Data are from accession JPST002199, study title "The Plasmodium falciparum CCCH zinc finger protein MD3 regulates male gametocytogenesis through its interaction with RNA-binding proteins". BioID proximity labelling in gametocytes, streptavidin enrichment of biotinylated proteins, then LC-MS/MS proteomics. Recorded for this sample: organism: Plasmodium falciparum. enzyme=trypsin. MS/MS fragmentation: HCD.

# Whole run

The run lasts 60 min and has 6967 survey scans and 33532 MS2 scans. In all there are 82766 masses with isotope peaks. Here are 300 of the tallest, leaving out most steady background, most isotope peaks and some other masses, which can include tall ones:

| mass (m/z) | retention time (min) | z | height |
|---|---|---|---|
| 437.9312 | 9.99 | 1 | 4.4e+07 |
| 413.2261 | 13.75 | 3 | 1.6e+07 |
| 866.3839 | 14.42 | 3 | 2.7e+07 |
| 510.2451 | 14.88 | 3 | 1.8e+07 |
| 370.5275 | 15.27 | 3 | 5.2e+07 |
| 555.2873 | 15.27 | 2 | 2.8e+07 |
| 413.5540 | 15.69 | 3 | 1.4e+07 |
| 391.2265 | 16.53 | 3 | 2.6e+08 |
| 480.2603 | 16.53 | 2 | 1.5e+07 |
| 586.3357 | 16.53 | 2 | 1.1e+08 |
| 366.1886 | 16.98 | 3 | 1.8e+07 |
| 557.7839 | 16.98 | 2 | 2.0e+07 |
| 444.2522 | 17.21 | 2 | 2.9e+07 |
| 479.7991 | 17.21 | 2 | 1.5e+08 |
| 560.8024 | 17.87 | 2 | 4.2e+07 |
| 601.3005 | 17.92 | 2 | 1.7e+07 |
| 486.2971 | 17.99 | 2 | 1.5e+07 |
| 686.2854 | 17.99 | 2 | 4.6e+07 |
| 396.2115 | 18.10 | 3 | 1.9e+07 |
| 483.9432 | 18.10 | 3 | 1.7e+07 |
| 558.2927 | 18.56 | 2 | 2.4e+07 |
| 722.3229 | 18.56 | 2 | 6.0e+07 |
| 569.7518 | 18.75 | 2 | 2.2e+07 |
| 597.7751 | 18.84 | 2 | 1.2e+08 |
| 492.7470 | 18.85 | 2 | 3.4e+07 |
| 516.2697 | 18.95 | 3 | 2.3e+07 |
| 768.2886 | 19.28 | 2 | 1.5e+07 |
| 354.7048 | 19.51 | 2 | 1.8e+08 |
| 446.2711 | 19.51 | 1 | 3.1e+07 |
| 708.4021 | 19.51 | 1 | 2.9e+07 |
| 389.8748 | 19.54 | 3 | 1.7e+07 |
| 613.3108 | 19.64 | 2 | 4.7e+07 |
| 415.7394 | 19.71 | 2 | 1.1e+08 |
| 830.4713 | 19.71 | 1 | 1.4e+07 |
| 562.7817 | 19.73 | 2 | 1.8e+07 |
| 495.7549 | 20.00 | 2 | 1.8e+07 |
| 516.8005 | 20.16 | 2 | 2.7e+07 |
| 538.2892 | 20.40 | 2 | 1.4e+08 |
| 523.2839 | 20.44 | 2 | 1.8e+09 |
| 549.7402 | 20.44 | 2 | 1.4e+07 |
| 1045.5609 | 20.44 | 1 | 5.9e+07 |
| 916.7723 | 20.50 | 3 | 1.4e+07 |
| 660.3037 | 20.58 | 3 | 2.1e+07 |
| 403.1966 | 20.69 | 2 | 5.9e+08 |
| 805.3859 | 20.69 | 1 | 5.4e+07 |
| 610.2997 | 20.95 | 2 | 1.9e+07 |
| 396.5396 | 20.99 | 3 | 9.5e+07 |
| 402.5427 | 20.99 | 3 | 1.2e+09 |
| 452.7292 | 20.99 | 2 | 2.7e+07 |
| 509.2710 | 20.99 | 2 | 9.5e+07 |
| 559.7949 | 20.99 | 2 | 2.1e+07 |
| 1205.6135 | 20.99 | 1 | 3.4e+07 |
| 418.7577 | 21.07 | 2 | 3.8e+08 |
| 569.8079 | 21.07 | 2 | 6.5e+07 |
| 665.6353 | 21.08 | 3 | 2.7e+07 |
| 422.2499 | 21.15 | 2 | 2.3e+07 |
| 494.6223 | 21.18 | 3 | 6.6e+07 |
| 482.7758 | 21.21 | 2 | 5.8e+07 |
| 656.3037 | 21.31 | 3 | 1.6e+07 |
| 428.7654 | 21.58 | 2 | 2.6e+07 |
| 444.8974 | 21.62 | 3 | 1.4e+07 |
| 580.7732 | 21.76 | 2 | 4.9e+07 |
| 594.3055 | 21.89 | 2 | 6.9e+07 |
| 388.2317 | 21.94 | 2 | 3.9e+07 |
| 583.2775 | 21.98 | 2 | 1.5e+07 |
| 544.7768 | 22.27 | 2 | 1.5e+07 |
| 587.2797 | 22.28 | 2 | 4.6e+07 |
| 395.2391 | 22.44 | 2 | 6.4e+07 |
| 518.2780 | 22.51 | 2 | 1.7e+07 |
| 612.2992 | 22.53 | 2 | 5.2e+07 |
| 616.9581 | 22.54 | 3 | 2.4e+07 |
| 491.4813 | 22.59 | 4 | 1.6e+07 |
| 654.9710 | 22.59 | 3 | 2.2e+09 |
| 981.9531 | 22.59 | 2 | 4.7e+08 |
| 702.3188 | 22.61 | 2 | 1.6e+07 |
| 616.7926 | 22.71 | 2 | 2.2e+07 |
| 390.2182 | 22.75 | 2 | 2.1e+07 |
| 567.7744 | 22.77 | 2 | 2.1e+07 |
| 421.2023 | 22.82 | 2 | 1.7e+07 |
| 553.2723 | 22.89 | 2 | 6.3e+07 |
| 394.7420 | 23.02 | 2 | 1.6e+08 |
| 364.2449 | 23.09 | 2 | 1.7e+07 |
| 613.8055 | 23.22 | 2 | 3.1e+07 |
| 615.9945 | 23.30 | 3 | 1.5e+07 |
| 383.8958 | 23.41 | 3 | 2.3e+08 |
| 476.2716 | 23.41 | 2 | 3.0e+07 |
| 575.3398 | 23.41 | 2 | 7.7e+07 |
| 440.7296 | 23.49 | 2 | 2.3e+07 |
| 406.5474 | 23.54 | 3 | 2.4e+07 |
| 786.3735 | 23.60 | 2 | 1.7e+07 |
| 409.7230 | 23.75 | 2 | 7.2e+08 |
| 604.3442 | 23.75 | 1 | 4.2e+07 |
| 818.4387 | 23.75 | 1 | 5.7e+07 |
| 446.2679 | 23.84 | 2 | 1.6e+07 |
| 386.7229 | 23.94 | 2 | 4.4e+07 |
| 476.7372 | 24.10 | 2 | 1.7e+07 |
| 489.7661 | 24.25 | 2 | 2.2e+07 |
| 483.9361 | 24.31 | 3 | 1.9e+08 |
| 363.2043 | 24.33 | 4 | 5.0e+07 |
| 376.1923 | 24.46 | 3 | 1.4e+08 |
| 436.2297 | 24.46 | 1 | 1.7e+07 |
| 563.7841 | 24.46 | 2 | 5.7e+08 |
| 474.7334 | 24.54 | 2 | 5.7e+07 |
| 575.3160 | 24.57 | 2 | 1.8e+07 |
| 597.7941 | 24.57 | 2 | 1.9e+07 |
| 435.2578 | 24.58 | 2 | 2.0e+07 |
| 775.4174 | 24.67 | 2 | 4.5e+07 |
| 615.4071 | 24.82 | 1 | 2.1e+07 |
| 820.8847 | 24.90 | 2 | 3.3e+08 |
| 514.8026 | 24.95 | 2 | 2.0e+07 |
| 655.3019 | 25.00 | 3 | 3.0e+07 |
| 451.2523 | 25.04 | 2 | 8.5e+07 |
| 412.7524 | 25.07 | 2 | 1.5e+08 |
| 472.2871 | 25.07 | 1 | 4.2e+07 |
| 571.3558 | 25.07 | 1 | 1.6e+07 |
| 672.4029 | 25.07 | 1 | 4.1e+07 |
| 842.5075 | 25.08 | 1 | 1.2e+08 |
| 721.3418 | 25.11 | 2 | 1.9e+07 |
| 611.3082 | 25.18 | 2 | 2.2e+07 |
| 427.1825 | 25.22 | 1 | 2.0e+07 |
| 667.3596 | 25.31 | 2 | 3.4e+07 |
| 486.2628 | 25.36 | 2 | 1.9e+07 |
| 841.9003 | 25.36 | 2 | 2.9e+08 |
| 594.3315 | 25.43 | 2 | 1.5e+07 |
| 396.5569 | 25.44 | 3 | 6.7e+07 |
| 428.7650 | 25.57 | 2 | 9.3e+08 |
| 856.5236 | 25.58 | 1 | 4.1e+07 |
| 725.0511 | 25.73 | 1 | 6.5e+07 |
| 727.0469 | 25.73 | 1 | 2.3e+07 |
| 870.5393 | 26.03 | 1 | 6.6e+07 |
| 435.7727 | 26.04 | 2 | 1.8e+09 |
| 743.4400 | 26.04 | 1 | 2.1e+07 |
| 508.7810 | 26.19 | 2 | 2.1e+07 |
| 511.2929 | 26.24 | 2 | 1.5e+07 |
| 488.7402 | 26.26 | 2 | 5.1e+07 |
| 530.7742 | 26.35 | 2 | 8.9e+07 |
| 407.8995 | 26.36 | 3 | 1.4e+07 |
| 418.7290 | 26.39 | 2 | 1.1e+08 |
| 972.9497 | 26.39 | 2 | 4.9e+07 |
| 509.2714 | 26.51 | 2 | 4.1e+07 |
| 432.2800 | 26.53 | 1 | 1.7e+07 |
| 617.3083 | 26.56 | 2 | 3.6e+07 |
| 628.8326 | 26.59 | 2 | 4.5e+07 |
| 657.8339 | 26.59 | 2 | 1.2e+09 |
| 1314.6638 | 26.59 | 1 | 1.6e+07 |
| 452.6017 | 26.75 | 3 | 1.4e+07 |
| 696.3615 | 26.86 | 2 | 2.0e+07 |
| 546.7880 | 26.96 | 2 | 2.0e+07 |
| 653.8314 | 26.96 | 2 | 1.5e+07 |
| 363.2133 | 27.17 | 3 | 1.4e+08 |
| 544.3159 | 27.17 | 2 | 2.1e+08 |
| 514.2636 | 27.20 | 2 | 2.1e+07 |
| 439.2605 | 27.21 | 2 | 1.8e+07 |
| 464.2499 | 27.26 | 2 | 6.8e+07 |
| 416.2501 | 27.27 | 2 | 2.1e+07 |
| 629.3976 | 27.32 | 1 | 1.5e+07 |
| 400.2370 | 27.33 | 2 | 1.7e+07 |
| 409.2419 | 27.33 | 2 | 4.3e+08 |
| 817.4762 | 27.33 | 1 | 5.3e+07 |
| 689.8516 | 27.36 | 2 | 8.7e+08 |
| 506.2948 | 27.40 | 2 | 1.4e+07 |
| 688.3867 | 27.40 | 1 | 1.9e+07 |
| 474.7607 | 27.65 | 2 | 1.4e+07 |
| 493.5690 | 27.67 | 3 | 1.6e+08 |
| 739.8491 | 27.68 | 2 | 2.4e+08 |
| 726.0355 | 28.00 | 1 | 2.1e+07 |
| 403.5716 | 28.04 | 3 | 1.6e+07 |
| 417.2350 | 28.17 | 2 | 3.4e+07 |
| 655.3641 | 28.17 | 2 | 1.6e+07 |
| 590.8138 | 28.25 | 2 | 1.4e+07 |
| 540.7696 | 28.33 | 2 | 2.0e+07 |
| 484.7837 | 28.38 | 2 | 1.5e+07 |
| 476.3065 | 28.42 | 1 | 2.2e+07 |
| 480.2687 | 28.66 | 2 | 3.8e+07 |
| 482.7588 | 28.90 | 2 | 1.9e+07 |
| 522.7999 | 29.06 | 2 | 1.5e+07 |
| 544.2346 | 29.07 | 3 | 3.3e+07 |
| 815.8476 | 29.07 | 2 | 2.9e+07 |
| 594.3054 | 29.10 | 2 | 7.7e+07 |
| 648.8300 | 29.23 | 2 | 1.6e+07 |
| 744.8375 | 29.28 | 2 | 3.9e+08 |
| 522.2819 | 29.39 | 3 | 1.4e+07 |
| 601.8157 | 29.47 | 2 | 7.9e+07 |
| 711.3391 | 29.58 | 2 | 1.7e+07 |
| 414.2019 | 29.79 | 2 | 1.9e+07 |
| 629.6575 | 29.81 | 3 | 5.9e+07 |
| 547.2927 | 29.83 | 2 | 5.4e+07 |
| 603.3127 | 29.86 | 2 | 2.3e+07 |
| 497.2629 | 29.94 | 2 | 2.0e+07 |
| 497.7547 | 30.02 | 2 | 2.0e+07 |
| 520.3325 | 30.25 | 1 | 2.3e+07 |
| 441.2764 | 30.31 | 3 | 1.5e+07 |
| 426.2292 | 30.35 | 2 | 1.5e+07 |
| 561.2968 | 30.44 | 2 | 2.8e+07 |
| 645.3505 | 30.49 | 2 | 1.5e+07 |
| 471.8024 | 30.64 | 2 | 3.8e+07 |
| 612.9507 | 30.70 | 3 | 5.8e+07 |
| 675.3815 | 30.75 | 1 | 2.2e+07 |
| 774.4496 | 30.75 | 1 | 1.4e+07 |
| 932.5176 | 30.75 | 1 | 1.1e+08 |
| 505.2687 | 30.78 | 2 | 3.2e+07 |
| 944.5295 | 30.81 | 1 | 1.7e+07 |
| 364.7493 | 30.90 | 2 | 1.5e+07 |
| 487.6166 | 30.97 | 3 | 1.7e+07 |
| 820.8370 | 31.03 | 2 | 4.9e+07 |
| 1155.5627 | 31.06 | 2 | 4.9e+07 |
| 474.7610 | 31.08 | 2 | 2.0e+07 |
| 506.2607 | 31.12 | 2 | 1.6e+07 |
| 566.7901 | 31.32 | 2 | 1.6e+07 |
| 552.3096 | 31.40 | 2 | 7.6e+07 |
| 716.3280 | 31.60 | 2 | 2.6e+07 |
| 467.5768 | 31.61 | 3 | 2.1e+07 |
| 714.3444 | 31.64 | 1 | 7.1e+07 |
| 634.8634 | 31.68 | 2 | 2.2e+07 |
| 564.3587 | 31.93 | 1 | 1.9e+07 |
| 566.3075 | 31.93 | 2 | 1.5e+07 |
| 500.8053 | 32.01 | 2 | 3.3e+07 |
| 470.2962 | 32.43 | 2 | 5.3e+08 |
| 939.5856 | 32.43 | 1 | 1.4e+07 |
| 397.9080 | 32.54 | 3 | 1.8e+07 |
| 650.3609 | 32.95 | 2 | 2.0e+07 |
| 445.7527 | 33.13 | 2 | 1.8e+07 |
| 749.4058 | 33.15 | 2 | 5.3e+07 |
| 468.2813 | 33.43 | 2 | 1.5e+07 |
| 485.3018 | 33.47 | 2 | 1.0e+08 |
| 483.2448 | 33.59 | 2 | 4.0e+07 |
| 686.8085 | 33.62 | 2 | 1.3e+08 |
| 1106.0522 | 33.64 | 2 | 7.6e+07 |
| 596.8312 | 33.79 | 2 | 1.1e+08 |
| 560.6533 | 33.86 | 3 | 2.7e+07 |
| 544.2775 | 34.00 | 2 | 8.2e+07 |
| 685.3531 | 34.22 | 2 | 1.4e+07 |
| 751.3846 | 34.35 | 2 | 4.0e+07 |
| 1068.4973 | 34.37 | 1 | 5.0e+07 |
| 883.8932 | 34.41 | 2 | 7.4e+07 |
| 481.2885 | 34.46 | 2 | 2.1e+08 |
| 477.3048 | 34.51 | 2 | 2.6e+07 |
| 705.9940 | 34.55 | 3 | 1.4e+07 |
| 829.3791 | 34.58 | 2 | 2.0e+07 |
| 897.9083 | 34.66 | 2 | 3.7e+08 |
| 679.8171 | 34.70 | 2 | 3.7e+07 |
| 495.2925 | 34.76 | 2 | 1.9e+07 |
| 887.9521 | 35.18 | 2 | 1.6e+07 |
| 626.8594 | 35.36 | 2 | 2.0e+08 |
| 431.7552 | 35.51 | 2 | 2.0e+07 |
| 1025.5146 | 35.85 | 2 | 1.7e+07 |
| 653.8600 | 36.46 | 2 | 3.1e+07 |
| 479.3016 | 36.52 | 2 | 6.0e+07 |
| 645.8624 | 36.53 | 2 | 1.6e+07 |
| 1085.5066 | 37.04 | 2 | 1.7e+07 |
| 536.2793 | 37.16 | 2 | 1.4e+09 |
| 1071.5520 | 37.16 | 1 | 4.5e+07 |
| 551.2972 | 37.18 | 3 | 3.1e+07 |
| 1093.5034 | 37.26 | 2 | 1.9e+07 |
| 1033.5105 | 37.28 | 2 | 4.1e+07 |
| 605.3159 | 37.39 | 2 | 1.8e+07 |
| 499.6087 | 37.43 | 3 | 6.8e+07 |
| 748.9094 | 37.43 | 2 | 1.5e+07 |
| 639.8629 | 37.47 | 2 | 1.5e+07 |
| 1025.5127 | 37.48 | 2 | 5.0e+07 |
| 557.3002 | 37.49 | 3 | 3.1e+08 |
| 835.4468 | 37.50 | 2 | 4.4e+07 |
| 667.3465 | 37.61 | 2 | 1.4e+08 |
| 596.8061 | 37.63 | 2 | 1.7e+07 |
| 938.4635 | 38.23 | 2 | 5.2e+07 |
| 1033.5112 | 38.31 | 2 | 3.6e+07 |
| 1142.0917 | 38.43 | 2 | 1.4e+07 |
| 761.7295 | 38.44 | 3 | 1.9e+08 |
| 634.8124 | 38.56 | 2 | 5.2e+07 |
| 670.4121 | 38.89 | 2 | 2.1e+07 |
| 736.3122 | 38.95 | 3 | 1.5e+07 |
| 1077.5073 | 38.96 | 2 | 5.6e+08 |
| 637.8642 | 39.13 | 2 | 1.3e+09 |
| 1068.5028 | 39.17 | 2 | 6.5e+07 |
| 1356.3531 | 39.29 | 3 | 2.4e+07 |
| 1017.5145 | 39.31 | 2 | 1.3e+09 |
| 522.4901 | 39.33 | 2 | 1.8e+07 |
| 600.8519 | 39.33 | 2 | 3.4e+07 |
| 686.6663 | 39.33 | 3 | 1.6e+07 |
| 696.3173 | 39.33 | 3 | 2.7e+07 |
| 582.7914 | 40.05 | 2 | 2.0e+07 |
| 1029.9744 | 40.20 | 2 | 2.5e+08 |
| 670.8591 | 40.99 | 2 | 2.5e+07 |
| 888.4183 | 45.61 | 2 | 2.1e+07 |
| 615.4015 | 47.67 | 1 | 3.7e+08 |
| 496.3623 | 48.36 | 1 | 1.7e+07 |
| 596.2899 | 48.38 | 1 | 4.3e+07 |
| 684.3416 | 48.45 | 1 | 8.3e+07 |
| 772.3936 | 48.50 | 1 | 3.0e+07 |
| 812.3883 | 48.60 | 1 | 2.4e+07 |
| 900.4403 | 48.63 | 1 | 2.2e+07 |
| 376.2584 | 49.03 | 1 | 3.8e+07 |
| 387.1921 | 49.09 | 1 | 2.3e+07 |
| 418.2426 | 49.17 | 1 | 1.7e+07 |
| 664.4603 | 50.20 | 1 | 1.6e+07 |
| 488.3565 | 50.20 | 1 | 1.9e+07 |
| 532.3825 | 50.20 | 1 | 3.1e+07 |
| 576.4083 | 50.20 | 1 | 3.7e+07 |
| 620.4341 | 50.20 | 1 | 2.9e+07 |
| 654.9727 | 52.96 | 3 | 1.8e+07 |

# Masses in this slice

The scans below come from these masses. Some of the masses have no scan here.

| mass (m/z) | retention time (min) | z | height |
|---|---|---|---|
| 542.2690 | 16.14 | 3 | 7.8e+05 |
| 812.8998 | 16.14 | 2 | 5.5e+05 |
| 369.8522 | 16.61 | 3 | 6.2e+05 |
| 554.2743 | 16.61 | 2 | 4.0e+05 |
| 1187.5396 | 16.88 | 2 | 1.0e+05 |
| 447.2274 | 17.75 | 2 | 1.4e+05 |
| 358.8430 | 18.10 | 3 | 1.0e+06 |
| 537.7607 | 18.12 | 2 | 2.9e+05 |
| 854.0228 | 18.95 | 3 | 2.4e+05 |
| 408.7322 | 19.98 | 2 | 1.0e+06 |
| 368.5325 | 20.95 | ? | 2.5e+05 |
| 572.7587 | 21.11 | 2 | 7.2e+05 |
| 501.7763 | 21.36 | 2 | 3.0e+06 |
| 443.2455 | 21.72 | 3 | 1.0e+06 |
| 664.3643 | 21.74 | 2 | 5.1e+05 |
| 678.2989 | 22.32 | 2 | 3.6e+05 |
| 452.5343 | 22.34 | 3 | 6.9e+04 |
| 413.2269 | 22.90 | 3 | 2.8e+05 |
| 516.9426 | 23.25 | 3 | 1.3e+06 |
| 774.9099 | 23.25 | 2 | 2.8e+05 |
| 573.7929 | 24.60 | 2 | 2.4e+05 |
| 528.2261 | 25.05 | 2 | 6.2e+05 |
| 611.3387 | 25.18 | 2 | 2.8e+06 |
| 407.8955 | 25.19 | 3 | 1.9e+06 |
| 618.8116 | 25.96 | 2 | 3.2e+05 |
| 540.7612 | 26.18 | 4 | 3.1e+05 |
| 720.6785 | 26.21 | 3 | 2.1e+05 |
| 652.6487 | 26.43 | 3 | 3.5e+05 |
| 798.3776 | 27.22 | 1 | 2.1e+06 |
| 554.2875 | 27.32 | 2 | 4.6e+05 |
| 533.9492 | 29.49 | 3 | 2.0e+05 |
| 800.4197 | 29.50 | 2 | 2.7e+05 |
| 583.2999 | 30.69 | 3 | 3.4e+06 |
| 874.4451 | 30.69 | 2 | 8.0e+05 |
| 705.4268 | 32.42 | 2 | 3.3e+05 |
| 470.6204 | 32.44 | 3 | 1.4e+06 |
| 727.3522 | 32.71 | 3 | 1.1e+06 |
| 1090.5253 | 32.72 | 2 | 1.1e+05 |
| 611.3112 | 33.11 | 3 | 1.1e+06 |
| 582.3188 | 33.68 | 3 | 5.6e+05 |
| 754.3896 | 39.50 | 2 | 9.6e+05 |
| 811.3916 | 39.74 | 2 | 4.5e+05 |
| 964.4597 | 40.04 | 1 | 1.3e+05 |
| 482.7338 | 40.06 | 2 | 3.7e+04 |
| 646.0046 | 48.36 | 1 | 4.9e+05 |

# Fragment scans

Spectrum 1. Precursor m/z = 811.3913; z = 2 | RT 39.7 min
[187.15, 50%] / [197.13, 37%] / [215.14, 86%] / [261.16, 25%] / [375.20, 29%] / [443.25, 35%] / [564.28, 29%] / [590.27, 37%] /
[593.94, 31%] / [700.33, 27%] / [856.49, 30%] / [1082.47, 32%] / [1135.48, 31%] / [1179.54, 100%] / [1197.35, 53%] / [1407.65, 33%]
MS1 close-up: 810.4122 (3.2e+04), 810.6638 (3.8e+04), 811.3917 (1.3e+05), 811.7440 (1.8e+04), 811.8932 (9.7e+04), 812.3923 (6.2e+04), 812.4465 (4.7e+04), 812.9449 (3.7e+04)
Call: LTLDPSMMNMLNNK (prob. 0.90)
Peak assignments: 187.15 a2 | 197.13 b2-H2O | 215.14 b2 | 261.16 y2 | 375.20 y3 | 443.25 b4 | 590.27 y10++ | 1082.47 y9 | 1179.54 y10 | 1407.65 y12

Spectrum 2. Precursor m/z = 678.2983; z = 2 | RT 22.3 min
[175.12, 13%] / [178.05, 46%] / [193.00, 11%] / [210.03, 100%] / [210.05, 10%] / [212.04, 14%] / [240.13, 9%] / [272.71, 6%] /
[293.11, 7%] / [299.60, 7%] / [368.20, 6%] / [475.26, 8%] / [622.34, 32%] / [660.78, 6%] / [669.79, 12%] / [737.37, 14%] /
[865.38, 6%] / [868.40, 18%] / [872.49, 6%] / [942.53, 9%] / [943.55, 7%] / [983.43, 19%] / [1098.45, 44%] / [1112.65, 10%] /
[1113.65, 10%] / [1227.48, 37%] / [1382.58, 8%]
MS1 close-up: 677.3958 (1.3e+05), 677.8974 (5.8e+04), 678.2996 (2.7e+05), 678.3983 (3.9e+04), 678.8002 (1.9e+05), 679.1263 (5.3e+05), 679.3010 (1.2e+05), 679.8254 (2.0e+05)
Call: KEDDMDFSNVR (prob. 0.99)
Peak assignments: 175.12 y1 | 240.13 b2-H2O | 475.26 y4 | 622.34 y5 | 669.79 parent-NH3++ | 737.37 y6 | 868.40 y7 | 983.43 y8 | 1098.45 y9 | 1227.48 y10

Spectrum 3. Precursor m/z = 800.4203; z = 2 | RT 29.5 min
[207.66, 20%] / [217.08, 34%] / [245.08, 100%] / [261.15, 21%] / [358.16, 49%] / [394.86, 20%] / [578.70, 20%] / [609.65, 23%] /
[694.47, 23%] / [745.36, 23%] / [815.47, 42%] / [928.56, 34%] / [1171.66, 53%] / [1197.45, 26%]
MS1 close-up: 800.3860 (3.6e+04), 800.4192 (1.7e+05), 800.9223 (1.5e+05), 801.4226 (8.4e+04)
Call: DELANELANKIQNK (prob. 0.90)
Peak assignments: 217.08 a2 | 245.08 b2 | 261.15 y2 | 358.16 b3 | 815.47 y7 | 928.56 y8 | 1171.66 y10

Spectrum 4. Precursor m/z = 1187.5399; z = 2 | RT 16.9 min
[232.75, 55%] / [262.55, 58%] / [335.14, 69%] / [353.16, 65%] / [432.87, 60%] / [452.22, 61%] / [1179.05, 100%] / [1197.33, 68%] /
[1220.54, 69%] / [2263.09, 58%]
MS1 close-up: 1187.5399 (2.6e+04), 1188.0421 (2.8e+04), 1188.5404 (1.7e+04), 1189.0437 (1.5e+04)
Call: QSHVTNSATEVAAQENNSTEEK (prob. 0.60)
Peak assignments: 335.14 b3-H2O | 353.16 b3 | 452.22 b4 | 1179.05 parent-NH3++ | 1220.54 y11

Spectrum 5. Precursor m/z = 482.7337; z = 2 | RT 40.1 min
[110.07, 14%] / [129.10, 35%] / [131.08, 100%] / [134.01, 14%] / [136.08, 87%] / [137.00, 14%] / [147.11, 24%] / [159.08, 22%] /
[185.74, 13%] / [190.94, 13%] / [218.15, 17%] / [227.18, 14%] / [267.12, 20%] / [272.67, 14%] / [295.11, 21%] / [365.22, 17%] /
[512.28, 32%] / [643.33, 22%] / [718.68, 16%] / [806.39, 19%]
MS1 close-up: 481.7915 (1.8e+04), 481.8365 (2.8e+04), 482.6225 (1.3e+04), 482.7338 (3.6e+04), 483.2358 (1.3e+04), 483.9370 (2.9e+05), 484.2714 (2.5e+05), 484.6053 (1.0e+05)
Call: SAYMFFAK (prob. 0.99)
Peak assignments: 129.10 y1-H2O | 131.08 a2 | 136.08 imm Y | 147.11 y1 | 159.08 b2 | 218.15 y2 | 365.22 y3 | 512.28 y4 | 643.33 y5 | 806.39 y6

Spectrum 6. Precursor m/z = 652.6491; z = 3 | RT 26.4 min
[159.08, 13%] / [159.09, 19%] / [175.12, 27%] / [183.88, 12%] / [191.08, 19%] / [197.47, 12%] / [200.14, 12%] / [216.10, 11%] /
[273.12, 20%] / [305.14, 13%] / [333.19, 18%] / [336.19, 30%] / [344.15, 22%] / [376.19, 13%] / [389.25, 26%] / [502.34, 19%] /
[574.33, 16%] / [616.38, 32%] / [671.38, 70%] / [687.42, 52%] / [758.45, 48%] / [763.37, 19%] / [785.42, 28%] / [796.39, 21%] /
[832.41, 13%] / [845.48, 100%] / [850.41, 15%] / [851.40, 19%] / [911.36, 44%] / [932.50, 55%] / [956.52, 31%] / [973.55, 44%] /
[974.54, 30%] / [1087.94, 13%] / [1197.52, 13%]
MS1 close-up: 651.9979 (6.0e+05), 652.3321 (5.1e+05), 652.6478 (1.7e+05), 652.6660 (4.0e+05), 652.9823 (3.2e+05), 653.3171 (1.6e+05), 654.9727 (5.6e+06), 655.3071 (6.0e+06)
Call: TSHNNNNEIFNPQLSAR (prob. 0.90)
Peak assignments: 175.12 y1 | 333.19 y3 | 336.19 y6++ | 574.33 y5 | 671.38 y6 | 785.42 y7 | 911.36 b8 | 932.50 y8
Probable co-eluting peptide: YKNSAAGASMQSAANITLR (3+), giving 389.25 y3 | 616.38 y5 | 687.42 y6 | 758.45 y7 | 763.37 b8 | 845.48 y8 | 850.41 b9 | 973.55 y9

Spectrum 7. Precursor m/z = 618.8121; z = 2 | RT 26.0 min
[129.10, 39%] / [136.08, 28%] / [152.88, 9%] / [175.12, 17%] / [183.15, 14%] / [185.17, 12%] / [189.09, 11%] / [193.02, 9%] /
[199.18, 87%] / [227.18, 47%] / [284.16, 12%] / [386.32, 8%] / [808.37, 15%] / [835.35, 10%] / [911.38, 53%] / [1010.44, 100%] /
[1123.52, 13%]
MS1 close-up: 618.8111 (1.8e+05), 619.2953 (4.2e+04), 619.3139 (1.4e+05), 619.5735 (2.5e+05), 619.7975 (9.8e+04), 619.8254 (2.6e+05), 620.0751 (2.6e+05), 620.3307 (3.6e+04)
Call: IIVCNNNFSGR (prob. 0.99)
Peak assignments: 175.12 y1 | 199.18 a2 | 227.18 b2 | 808.37 y7 | 911.38 y8 | 1010.44 y9

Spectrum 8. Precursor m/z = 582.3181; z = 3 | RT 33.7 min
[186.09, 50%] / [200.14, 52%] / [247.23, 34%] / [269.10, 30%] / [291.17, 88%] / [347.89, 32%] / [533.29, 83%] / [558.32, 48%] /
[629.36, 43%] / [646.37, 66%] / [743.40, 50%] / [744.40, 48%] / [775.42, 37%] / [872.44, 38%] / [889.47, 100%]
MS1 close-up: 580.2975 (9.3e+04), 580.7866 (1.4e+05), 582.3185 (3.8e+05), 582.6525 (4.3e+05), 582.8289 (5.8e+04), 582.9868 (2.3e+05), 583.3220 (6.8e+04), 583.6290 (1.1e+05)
Call: NKTTIANINELIEGSK (prob. 0.99)
Peak assignments: 186.09 int AN | 291.17 y3 | 533.29 y5 | 558.32 b5 | 629.36 b6 | 646.37 y6 | 743.40 b7 | 775.42 y7 | 872.44 y8-NH3 | 889.47 y8

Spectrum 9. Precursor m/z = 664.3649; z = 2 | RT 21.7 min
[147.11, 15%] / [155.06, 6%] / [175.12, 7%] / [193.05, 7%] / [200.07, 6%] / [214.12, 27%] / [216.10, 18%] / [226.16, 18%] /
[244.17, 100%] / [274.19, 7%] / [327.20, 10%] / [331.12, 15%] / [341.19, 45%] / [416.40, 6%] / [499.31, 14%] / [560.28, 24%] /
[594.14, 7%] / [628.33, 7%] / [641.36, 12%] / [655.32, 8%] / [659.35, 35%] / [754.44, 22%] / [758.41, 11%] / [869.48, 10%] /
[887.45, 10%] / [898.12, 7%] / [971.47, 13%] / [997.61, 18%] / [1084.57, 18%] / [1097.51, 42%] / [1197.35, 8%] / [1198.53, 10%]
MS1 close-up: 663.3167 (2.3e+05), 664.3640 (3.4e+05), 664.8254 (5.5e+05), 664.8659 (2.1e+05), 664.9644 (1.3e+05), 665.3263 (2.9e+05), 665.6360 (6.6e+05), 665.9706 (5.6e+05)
Call: SQDPTKSVQIPK (prob. 0.90)
Peak assignments: 147.11 y1 | 216.10 b2 | 226.16 y2-H2O | 244.17 y2 | 327.20 y6-H2O++ | 331.12 b3 | 499.31 y9++ | 641.36 int PTKSVQ | 971.47 b9 | 997.61 y9 | 1084.57 b10

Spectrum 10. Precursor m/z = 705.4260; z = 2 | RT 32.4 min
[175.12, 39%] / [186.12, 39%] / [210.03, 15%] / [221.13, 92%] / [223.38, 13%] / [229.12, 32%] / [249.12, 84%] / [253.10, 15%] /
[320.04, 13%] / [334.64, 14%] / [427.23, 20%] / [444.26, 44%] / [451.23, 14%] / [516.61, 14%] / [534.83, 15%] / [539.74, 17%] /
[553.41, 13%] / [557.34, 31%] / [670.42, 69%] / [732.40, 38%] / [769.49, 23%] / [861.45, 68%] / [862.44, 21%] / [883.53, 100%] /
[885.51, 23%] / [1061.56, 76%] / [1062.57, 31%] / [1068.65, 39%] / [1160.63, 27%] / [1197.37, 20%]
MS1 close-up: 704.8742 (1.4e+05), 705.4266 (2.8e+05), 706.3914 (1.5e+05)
Call: LDIGKNVILPTAR (prob. 0.99)
Peak assignments: 175.12 y1 | 229.12 b2 | 427.23 y4-NH3 | 444.26 y4 | 534.83 y10++ | 557.34 y5 | 670.42 y6 | 769.49 y7 | 883.53 y8 | 1068.65 y10

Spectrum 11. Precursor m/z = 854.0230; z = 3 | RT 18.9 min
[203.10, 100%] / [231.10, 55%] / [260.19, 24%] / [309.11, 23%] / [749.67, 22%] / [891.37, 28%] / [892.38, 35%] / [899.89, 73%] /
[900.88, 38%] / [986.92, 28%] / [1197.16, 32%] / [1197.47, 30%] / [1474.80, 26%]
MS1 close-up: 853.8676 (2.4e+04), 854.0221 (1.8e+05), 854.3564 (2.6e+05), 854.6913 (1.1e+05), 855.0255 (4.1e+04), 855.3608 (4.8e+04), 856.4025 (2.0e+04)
Call: TEENNSSPDNNNHNENNNDFIK (prob. 0.60)
Peak assignments: 203.10 a2 | 231.10 b2 | 260.19 y2 | 891.37 y15-NH3++ | 899.89 y15++ | 986.92 y17++

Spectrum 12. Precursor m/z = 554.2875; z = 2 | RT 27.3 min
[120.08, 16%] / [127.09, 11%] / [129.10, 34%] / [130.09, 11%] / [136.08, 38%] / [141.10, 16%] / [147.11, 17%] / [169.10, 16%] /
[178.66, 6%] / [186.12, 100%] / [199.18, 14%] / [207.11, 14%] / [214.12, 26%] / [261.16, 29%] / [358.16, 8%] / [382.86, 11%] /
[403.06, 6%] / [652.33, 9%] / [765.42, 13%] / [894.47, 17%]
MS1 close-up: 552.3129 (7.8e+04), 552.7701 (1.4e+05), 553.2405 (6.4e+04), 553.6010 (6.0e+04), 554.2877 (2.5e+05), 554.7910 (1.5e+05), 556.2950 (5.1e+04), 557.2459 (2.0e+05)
Call: NVELDYINK (prob. 0.99)
Peak assignments: 129.10 y1-H2O | 130.09 y1-NH3 | 136.08 imm Y | 147.11 y1 | 186.12 a2 | 214.12 b2 | 261.16 y2 | 358.16 int ELD | 652.33 y5 | 765.42 y6 | 894.47 y7

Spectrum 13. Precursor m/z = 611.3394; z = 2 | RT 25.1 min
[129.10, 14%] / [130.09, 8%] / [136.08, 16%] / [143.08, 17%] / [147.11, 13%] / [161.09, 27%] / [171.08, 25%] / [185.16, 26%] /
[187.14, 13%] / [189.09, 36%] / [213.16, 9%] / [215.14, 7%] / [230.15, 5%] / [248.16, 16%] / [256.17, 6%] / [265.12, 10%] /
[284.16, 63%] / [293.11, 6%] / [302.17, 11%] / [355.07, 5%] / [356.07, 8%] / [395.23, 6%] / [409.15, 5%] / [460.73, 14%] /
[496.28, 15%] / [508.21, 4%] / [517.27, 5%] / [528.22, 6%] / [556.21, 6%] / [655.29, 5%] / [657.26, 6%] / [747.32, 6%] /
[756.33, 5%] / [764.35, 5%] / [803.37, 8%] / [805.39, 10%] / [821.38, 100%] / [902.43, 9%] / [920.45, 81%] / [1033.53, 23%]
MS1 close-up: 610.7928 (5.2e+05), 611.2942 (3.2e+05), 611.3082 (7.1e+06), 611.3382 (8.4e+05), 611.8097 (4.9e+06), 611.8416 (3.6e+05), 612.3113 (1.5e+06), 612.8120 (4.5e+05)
Call: YEEVALEIKK (prob. 0.60)
Peak assignments: 129.10 y1-H2O | 130.09 y1-NH3 | 136.08 imm Y | 147.11 y1 | 265.12 a2 | 293.11 b2

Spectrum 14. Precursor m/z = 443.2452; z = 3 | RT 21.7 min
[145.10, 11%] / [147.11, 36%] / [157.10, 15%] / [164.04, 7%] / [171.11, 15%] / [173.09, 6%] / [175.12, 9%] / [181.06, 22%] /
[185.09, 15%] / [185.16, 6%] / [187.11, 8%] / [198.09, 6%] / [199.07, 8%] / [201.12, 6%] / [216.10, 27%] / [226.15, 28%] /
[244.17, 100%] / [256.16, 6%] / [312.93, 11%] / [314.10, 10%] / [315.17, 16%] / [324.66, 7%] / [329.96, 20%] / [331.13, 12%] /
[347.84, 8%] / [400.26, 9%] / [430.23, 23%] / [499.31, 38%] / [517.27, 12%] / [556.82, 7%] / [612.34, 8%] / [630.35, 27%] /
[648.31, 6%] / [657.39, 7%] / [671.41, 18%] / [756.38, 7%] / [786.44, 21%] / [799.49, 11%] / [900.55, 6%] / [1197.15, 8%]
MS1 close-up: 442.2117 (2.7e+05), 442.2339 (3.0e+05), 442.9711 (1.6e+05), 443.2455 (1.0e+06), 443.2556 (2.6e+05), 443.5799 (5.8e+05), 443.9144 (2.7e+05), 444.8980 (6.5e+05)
Same neutral mass as scan 9, at another charge and at about the same time. Recurring here: scan 9's b2, b3, y1, y2 and y9++.
Call: SQDPTKSVQIPK (prob. 0.99)
Peak assignments: 147.11 y1 | 187.11 int SV | 198.09 b2-H2O | 199.07 b2-NH3 | 216.10 b2 | 226.15 y2-H2O | 244.17 y2 | 314.10 b3-NH3 | 315.17 int SVQ | 331.13 b3 | 400.26 y7++ | 499.31 y9++ | 556.82 y10++ | 612.34 y11-NH3++ | 671.41 y6 | 900.55 y8

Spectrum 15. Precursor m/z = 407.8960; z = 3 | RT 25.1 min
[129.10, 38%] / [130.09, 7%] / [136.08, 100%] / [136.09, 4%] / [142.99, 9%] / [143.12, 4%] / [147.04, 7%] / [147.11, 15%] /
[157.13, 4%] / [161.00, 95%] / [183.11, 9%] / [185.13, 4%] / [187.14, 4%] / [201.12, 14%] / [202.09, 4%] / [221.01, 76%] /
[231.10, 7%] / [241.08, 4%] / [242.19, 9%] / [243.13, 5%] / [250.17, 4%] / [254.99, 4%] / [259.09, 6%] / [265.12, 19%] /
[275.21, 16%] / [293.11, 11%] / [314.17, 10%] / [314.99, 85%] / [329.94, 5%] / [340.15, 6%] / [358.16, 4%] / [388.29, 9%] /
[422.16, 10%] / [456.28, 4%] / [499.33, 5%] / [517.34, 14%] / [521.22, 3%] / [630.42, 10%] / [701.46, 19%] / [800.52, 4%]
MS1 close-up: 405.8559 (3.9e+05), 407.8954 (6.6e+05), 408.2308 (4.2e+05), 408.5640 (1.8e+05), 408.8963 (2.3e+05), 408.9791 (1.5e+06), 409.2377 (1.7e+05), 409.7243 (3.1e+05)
Call: YEEVALEIKK (prob. 0.99)
Peak assignments: 129.10 y1-H2O | 130.09 y1-NH3 | 136.08 imm Y | 147.11 y1 | 250.17 y4-H2O++ | 265.12 a2 | 275.21 y2 | 293.11 b2 | 314.17 int ALE | 340.15 int EEV-H2O | 358.16 int EEV | 388.29 y3 | 422.16 b3 | 456.28 y8-H2O++ | 499.33 y4-H2O | 517.34 y4 | 521.22 b4 | 630.42 y5 | 701.46 y6 | 800.52 y7

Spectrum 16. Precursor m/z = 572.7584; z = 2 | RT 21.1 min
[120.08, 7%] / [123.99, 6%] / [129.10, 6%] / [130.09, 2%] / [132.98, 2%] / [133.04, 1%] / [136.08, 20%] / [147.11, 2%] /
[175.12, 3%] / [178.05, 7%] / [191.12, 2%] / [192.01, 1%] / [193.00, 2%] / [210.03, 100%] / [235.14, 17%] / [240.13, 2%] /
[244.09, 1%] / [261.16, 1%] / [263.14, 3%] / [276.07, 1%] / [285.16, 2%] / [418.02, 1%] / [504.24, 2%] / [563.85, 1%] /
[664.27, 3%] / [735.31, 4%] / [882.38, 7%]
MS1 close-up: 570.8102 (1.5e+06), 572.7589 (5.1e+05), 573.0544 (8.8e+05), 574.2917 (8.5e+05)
Call: YVFAC(cam)DQNK (prob. 0.99)
Peak assignments: 120.08 imm F | 129.10 y1-H2O | 130.09 y1-NH3 | 133.04 imm C(cam) | 136.08 imm Y | 147.11 y1 | 235.14 a2 | 261.16 y2 | 263.14 b2 | 664.27 y5 | 735.31 y6 | 882.38 y7

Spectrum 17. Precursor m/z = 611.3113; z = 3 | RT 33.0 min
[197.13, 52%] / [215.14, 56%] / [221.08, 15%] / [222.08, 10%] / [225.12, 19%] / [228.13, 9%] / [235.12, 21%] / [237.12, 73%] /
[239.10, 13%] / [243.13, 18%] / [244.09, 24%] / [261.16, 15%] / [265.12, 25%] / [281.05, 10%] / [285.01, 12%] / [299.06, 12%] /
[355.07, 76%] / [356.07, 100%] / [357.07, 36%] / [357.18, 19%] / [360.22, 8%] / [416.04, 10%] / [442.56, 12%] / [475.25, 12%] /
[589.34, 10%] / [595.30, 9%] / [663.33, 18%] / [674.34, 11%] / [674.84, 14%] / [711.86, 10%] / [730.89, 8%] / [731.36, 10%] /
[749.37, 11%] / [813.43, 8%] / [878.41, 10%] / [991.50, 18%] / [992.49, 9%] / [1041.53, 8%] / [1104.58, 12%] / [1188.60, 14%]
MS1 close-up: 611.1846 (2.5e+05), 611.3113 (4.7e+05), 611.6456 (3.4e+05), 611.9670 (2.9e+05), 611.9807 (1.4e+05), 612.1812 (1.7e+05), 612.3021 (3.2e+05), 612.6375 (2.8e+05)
Call: ELEINEILEHHDVNK (prob. 0.99)
Peak assignments: 215.14 a2 | 225.12 b2-H2O | 243.13 b2 | 261.16 y2 | 357.18 int EIN | 360.22 y3 | 475.25 y4 | 674.34 y11++ | 674.84 y11++ 13C | 731.36 y6-H2O | 749.37 y6 | 878.41 y7 | 991.50 y8 | 1104.58 y9

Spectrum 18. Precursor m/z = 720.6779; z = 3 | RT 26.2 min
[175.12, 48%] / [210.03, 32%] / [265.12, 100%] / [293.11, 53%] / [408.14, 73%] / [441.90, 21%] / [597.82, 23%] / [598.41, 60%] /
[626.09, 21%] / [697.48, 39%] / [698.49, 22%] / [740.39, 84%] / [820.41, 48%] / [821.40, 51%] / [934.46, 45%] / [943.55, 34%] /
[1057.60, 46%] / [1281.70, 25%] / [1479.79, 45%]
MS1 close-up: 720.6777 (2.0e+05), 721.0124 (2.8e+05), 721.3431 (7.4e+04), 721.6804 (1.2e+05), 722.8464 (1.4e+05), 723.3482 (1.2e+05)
Call: YEDIC(cam)PTSHNMDVPVVKR (prob. 0.99)
Peak assignments: 175.12 y1 | 265.12 a2 | 293.11 b2 | 408.14 b3 | 597.82 y10++ | 598.41 y5 | 697.48 y6 | 740.39 y13++ | 820.41 y14++ | 934.46 y16++ | 943.55 y8 | 1057.60 y9 | 1281.70 y11 | 1479.79 y13

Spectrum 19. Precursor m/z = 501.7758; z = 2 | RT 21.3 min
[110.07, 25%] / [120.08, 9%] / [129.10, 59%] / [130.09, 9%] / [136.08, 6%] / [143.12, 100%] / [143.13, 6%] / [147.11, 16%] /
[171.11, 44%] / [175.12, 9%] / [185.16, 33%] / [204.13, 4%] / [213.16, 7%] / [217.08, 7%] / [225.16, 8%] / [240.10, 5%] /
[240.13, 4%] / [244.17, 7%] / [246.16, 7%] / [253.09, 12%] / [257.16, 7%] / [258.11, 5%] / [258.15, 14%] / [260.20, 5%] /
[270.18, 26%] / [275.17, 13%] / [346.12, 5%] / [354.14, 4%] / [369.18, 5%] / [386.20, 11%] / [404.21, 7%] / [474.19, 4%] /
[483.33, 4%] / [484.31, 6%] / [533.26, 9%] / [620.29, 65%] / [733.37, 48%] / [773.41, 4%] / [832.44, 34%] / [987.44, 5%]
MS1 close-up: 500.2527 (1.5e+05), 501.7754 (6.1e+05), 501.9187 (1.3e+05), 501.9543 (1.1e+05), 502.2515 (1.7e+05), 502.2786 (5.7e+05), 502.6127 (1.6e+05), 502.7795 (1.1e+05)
Call: GIVISEEQK (prob. 0.99)
Peak assignments: 129.10 y1-H2O | 130.09 y1-NH3 | 143.12 a2 | 147.11 y1 | 171.11 b2 | 185.16 int IV-CO | 213.16 int IV | 217.08 int SE | 257.16 y2-H2O | 258.15 y2-NH3 | 270.18 b3 | 275.17 y2 | 346.12 int SEE | 386.20 y3-H2O | 404.21 y3 | 474.19 int SEEQ | 533.26 y4 | 620.29 y5 | 733.37 y6 | 832.44 y7

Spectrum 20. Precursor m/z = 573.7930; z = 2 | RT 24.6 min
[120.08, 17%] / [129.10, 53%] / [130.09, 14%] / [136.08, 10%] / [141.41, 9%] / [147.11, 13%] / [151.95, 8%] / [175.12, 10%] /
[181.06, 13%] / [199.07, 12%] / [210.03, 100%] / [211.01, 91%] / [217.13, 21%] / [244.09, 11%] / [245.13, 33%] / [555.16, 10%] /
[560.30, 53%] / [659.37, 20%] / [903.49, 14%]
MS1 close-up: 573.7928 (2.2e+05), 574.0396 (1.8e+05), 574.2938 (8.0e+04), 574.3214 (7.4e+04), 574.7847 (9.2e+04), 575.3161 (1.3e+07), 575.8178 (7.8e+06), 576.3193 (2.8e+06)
Call: ENPFVPTNTK (prob. 0.90)
Peak assignments: 120.08 imm F | 129.10 y1-H2O | 130.09 y1-NH3 | 147.11 y1 | 244.09 b2 | 560.30 y5 | 659.37 y6 | 903.49 y8

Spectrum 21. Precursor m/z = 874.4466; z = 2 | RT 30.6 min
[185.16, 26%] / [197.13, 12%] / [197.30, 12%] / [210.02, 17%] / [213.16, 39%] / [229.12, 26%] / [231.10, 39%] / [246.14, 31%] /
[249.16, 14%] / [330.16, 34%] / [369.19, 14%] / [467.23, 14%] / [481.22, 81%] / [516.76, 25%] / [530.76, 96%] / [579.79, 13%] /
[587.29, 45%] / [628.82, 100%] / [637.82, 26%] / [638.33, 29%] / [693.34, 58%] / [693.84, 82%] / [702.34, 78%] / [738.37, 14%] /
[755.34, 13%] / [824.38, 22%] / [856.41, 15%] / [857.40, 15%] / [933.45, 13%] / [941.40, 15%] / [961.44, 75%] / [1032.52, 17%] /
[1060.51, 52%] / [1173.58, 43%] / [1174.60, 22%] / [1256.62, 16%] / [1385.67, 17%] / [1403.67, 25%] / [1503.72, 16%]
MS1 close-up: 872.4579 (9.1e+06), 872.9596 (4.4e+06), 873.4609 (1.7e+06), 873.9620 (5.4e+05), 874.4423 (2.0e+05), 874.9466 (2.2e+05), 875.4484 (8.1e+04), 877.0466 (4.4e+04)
Call: VLETHEDHVITEVLN (prob. 0.99)
Peak assignments: 185.16 a2 | 213.16 b2 | 229.12 y2-NH3 | 231.10 int ET | 246.14 y2 | 330.16 int TEV | 481.22 b8++ | 530.76 b9++ | 587.29 b10++ | 628.82 b11-H2O++ | 637.82 b11++ | 693.34 b12-H2O++ | 693.84 b12-H2O++ 13C | 702.34 b12++ | 824.38 b7 | 961.44 b8 | 1060.51 b9 | 1173.58 b10 | 1256.62 b11-H2O | 1385.67 b12-H2O | 1403.67 b12

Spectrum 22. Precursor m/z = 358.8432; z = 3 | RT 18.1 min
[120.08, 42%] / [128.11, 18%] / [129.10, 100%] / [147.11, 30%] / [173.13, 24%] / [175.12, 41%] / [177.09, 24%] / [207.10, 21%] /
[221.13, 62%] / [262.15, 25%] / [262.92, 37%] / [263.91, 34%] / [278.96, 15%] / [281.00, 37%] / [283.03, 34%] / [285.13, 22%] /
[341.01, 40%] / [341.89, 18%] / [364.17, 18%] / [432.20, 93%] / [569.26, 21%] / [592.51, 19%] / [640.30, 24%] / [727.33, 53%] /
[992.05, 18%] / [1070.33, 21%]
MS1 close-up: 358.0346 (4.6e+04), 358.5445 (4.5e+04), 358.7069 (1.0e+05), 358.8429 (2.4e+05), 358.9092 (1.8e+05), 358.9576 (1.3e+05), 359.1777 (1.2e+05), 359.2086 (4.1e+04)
Call: VTFSAHPC(cam)R (prob. 0.99)
Peak assignments: 120.08 imm F | 173.13 a2 | 175.12 y1 | 285.13 y4++ | 364.17 y6++ | 432.20 y3 | 569.26 y4 | 640.30 y5 | 727.33 y6

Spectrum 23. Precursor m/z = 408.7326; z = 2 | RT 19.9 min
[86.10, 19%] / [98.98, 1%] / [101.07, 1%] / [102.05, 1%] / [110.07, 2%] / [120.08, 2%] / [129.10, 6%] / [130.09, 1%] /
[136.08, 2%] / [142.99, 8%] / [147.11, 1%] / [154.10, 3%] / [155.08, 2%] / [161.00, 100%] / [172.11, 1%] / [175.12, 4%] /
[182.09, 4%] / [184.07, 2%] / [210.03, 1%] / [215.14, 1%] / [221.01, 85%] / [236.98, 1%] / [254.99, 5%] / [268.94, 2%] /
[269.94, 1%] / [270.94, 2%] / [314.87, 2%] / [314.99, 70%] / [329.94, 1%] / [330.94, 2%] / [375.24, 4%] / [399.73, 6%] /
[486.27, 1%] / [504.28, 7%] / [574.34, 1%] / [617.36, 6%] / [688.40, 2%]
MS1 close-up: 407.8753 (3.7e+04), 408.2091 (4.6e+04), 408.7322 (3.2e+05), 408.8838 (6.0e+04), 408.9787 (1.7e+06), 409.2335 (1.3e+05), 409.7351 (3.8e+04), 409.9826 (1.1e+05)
Call: QAIESLR (prob. 0.98)
Peak assignments: 86.10 imm L/I | 101.07 a1 | 102.05 imm E | 172.11 a2 | 175.12 y1 | 182.09 b2-H2O | 375.24 y3 | 399.73 parent-H2O++ | 486.27 y4-H2O | 504.28 y4 | 617.36 y5 | 688.40 y6

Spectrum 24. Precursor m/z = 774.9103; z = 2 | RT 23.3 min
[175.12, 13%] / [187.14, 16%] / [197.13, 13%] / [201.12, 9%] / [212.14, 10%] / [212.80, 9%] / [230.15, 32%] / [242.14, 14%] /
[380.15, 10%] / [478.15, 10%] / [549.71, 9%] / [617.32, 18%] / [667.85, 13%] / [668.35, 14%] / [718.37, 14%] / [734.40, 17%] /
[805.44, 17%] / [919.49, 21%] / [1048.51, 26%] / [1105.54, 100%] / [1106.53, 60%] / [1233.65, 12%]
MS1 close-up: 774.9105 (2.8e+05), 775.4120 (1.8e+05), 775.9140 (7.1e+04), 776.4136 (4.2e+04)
Call: LTTKGENAINNFAR (prob. 0.99)
Peak assignments: 175.12 y1 | 187.14 a2 | 197.13 b2-H2O | 212.14 int TK-H2O | 230.15 int TK | 617.32 y11++ | 667.85 y12++ | 668.35 y12++ 13C | 718.37 y13++ | 734.40 y6 | 805.44 y7 | 919.49 y8 | 1048.51 y9 | 1105.54 y10 | 1233.65 y11

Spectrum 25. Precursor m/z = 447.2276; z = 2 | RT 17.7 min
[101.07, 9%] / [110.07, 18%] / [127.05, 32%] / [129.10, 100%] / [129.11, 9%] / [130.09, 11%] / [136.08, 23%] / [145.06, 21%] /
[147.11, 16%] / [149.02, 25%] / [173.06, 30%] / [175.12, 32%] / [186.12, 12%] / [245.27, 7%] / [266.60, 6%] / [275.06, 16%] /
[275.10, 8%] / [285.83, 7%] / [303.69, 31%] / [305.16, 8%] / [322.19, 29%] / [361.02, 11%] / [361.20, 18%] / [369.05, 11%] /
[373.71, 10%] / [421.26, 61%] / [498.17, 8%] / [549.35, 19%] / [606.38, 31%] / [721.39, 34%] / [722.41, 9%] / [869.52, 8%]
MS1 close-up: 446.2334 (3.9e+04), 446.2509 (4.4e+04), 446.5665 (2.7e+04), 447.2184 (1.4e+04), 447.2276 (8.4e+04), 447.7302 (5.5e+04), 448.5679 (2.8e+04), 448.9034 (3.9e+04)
Call: GDDGKVFR (prob. 0.99)
Peak assignments: 129.11 imm R | 145.06 a2 | 173.06 b2 | 175.12 y1 | 186.12 int GK | 303.69 y5++ | 305.16 y2-NH3 | 322.19 y2 | 361.20 y6++ | 421.26 y3 | 549.35 y4 | 606.38 y5 | 721.39 y6

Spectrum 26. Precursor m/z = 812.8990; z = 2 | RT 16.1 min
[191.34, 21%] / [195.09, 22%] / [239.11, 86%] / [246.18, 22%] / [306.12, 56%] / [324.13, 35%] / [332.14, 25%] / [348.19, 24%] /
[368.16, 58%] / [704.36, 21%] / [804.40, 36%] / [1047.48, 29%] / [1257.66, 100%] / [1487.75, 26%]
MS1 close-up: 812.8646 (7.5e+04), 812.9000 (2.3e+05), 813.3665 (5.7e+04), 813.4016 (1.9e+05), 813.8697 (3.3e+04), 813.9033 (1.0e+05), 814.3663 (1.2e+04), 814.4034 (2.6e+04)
Call: HTEPLTNQNTNEVK (prob. 0.90)
Peak assignments: 239.11 b2 | 246.18 y2 | 368.16 b3 | 704.36 y6 | 804.40 parent-NH3++ | 1257.66 y11 | 1487.75 y13

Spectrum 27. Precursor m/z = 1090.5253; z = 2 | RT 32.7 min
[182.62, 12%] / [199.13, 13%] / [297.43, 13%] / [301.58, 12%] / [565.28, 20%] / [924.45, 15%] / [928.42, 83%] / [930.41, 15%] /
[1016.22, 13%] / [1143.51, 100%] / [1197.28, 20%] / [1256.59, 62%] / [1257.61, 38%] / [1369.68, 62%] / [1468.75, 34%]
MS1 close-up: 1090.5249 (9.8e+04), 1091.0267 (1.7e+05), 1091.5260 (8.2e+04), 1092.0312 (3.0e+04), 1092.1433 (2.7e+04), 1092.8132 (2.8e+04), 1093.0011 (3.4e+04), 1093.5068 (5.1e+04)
Call: FGSYEQVLISQPHEFNER (prob. 0.90)
Peak assignments: 565.28 y4 | 924.45 b8 | 928.42 y7 | 1143.51 y9 | 1256.59 y10 | 1369.68 y11 | 1468.75 y12

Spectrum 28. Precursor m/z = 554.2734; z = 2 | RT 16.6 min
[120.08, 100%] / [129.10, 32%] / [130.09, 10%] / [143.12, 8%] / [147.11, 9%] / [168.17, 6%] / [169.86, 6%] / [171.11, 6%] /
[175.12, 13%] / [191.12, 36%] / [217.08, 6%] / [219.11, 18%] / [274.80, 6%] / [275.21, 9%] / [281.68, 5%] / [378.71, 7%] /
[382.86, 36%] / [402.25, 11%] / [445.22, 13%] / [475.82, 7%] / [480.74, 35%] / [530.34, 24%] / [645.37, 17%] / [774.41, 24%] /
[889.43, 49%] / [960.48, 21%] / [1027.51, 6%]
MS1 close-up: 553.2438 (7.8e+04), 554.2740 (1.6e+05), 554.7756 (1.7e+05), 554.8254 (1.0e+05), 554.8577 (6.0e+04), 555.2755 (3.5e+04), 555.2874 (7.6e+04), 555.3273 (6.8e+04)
Call: FADEDKNLR (prob. 0.99)
Peak assignments: 120.08 imm F | 175.12 y1 | 191.12 a2 | 219.11 b2 | 378.71 y6-H2O++ | 402.25 y3 | 445.22 y7++ | 480.74 y8++ | 530.34 y4 | 645.37 y5 | 774.41 y6 | 889.43 y7 | 960.48 y8

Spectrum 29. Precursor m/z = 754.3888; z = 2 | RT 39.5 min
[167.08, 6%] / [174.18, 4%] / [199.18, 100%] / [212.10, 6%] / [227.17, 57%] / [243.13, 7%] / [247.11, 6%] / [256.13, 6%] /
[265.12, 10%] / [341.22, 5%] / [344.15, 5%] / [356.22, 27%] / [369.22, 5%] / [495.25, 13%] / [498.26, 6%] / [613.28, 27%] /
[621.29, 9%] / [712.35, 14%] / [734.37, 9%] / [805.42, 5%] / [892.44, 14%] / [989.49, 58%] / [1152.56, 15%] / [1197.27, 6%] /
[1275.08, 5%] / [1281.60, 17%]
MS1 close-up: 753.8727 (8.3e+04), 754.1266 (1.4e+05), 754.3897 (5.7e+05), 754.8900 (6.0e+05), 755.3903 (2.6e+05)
Call: LIEYPSALEDVMK (prob. 0.99)
Peak assignments: 199.18 a2 | 227.17 b2 | 243.13 int IE | 344.15 int EDV | 356.22 b3 | 369.22 int PSAL | 495.25 y9++ | 613.28 int PSALED | 621.29 y5 | 734.37 y6 | 805.42 y7 | 892.44 y8 | 989.49 y9 | 1152.56 y10 | 1281.60 y11

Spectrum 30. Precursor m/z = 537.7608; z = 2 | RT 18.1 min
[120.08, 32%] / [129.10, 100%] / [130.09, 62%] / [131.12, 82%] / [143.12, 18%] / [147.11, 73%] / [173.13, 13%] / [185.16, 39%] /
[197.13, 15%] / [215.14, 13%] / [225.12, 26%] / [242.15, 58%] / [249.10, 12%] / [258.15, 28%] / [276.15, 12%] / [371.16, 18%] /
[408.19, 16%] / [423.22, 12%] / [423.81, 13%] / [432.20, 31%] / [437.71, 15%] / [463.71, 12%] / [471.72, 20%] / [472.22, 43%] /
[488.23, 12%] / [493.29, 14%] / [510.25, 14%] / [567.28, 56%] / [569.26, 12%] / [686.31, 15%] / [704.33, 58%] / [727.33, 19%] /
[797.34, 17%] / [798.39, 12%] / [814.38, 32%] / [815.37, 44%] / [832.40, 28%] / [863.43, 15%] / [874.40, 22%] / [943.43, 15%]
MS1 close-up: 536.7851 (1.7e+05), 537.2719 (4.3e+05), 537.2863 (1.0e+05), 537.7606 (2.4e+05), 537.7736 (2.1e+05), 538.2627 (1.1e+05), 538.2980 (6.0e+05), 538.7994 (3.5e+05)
Same neutral mass as scan 22, in a different charge state and at about the same time. Recurring here: that scan's y3, y4 and y6.
Call: VTFSAHPC(cam)R (prob. 0.90)
Peak assignments: 120.08 imm F | 173.13 a2 | 432.20 y3 | 437.71 y7++ | 488.23 y8++ | 569.26 y4 | 727.33 y6 | 874.40 y7

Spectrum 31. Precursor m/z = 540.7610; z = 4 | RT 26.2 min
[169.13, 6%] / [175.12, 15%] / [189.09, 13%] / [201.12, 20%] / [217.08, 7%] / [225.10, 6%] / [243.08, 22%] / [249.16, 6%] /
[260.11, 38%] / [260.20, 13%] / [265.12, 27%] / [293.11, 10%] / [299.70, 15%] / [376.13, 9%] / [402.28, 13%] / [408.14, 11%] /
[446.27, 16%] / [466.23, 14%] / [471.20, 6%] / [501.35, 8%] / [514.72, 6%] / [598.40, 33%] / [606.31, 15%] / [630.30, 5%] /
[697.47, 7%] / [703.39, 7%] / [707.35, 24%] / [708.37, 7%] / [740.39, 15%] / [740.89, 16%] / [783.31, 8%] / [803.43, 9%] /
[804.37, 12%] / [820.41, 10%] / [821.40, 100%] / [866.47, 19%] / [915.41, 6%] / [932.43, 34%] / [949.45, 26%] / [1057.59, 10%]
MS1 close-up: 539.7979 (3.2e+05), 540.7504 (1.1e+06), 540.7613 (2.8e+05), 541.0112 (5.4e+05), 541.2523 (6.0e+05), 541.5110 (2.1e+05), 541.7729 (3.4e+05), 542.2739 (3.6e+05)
The same neutral mass as scan 18, in a different charge state and at about the same time. The peaks in common include scan 18's b2, b3, y1, y5, y6, y9, y13++ and y14++.
Call: YEDIC(cam)PTSHNMDVPVVKR (prob. 0.99)
Peak assignments: 175.12 y1 | 265.12 a2 | 293.11 b2 | 299.70 y5++ | 402.28 y3 | 408.14 b3 | 501.35 y4 | 598.40 y5 | 697.47 y6 | 740.39 y13++ | 740.89 y13++ 13C | 820.41 y14++ | 1057.59 y9
Probable co-eluting peptide: MQNTC(cam)WLK (2+), giving 260.11 b2 | 260.20 y2 | 446.27 y3 | 606.31 y4 | 707.35 y5 | 821.40 y6 | 949.45 y7

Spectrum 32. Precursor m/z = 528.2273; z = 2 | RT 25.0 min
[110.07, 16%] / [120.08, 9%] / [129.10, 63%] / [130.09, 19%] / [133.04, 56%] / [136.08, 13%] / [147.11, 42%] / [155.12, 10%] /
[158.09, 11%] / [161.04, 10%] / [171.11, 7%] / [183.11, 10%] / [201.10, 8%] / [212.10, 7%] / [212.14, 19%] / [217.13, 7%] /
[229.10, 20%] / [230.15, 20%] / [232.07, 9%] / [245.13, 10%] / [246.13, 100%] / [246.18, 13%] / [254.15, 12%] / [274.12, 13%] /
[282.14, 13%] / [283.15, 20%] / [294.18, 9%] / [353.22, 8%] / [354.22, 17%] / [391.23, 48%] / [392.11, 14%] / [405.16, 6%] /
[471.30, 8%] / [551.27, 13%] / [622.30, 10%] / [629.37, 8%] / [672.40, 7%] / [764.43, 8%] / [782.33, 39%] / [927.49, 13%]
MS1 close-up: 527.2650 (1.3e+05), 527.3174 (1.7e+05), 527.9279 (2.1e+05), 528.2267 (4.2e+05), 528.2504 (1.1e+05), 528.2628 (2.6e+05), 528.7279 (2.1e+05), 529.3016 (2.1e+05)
Call: C(cam)LC(cam)AC(cam)PFK (prob. 0.99)
Peak assignments: 120.08 imm F | 129.10 y1-H2O | 130.09 y1-NH3 | 133.04 a1 | 147.11 y1 | 217.13 int PF-CO | 232.07 int C(cam)A | 245.13 int PF | 246.13 a2 | 274.12 b2 | 294.18 y2 | 391.23 y3 | 392.11 int C(cam)AC(cam) | 405.16 int C(cam)PF | 551.27 y4 | 622.30 y5 | 782.33 y6

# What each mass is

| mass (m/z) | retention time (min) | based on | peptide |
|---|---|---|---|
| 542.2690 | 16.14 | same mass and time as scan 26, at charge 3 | HTEPLTNQNTNEVK |
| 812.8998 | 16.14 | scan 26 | HTEPLTNQNTNEVK |
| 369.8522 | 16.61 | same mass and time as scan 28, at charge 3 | FADEDKNLR |
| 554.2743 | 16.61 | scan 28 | FADEDKNLR |
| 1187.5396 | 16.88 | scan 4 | QSHVTNSATEVAAQENNSTEEK (uncertain) |
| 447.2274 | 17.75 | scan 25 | GDDGKVFR |
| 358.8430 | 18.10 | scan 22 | VTFSAHPC(cam)R |
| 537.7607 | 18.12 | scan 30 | VTFSAHPC(cam)R |
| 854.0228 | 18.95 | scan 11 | TEENNSSPDNNNHNENNNDFIK (uncertain) |
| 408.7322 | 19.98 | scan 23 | QAIESLR |
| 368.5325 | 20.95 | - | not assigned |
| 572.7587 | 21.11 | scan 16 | YVFAC(cam)DQNK |
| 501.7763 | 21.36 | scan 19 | GIVISEEQK |
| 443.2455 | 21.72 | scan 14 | SQDPTKSVQIPK |
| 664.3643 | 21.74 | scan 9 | SQDPTKSVQIPK |
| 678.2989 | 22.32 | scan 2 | KEDDMDFSNVR |
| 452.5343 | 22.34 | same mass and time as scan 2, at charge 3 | KEDDMDFSNVR |
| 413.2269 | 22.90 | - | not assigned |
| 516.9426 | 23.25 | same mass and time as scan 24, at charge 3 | LTTKGENAINNFAR |
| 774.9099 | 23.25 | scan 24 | LTTKGENAINNFAR |
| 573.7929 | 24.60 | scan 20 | ENPFVPTNTK |
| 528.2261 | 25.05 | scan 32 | C(cam)LC(cam)AC(cam)PFK |
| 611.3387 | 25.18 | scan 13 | YEEVALEIKK (uncertain) |
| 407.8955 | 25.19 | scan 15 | YEEVALEIKK |
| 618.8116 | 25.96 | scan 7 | IIVCNNNFSGR |
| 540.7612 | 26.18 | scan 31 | YEDIC(cam)PTSHNMDVPVVKR |
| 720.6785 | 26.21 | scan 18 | YEDIC(cam)PTSHNMDVPVVKR |
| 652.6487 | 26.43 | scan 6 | TSHNNNNEIFNPQLSAR |
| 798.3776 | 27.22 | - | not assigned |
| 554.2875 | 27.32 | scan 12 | NVELDYINK |
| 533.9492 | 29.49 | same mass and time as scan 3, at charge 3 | DELANELANKIQNK |
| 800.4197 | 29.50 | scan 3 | DELANELANKIQNK |
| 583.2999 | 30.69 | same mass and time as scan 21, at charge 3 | VLETHEDHVITEVLN |
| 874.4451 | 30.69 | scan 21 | VLETHEDHVITEVLN |
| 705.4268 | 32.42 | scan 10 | LDIGKNVILPTAR |
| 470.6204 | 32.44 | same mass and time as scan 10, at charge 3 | LDIGKNVILPTAR |
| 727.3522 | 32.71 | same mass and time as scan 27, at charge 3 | FGSYEQVLISQPHEFNER |
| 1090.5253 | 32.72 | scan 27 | FGSYEQVLISQPHEFNER |
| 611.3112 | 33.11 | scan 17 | ELEINEILEHHDVNK |
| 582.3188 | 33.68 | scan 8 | NKTTIANINELIEGSK |
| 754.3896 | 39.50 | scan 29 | LIEYPSALEDVMK |
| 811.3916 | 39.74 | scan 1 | LTLDPSMMNMLNNK |
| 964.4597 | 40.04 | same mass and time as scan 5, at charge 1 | SAYMFFAK |
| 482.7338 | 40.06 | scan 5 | SAYMFFAK |
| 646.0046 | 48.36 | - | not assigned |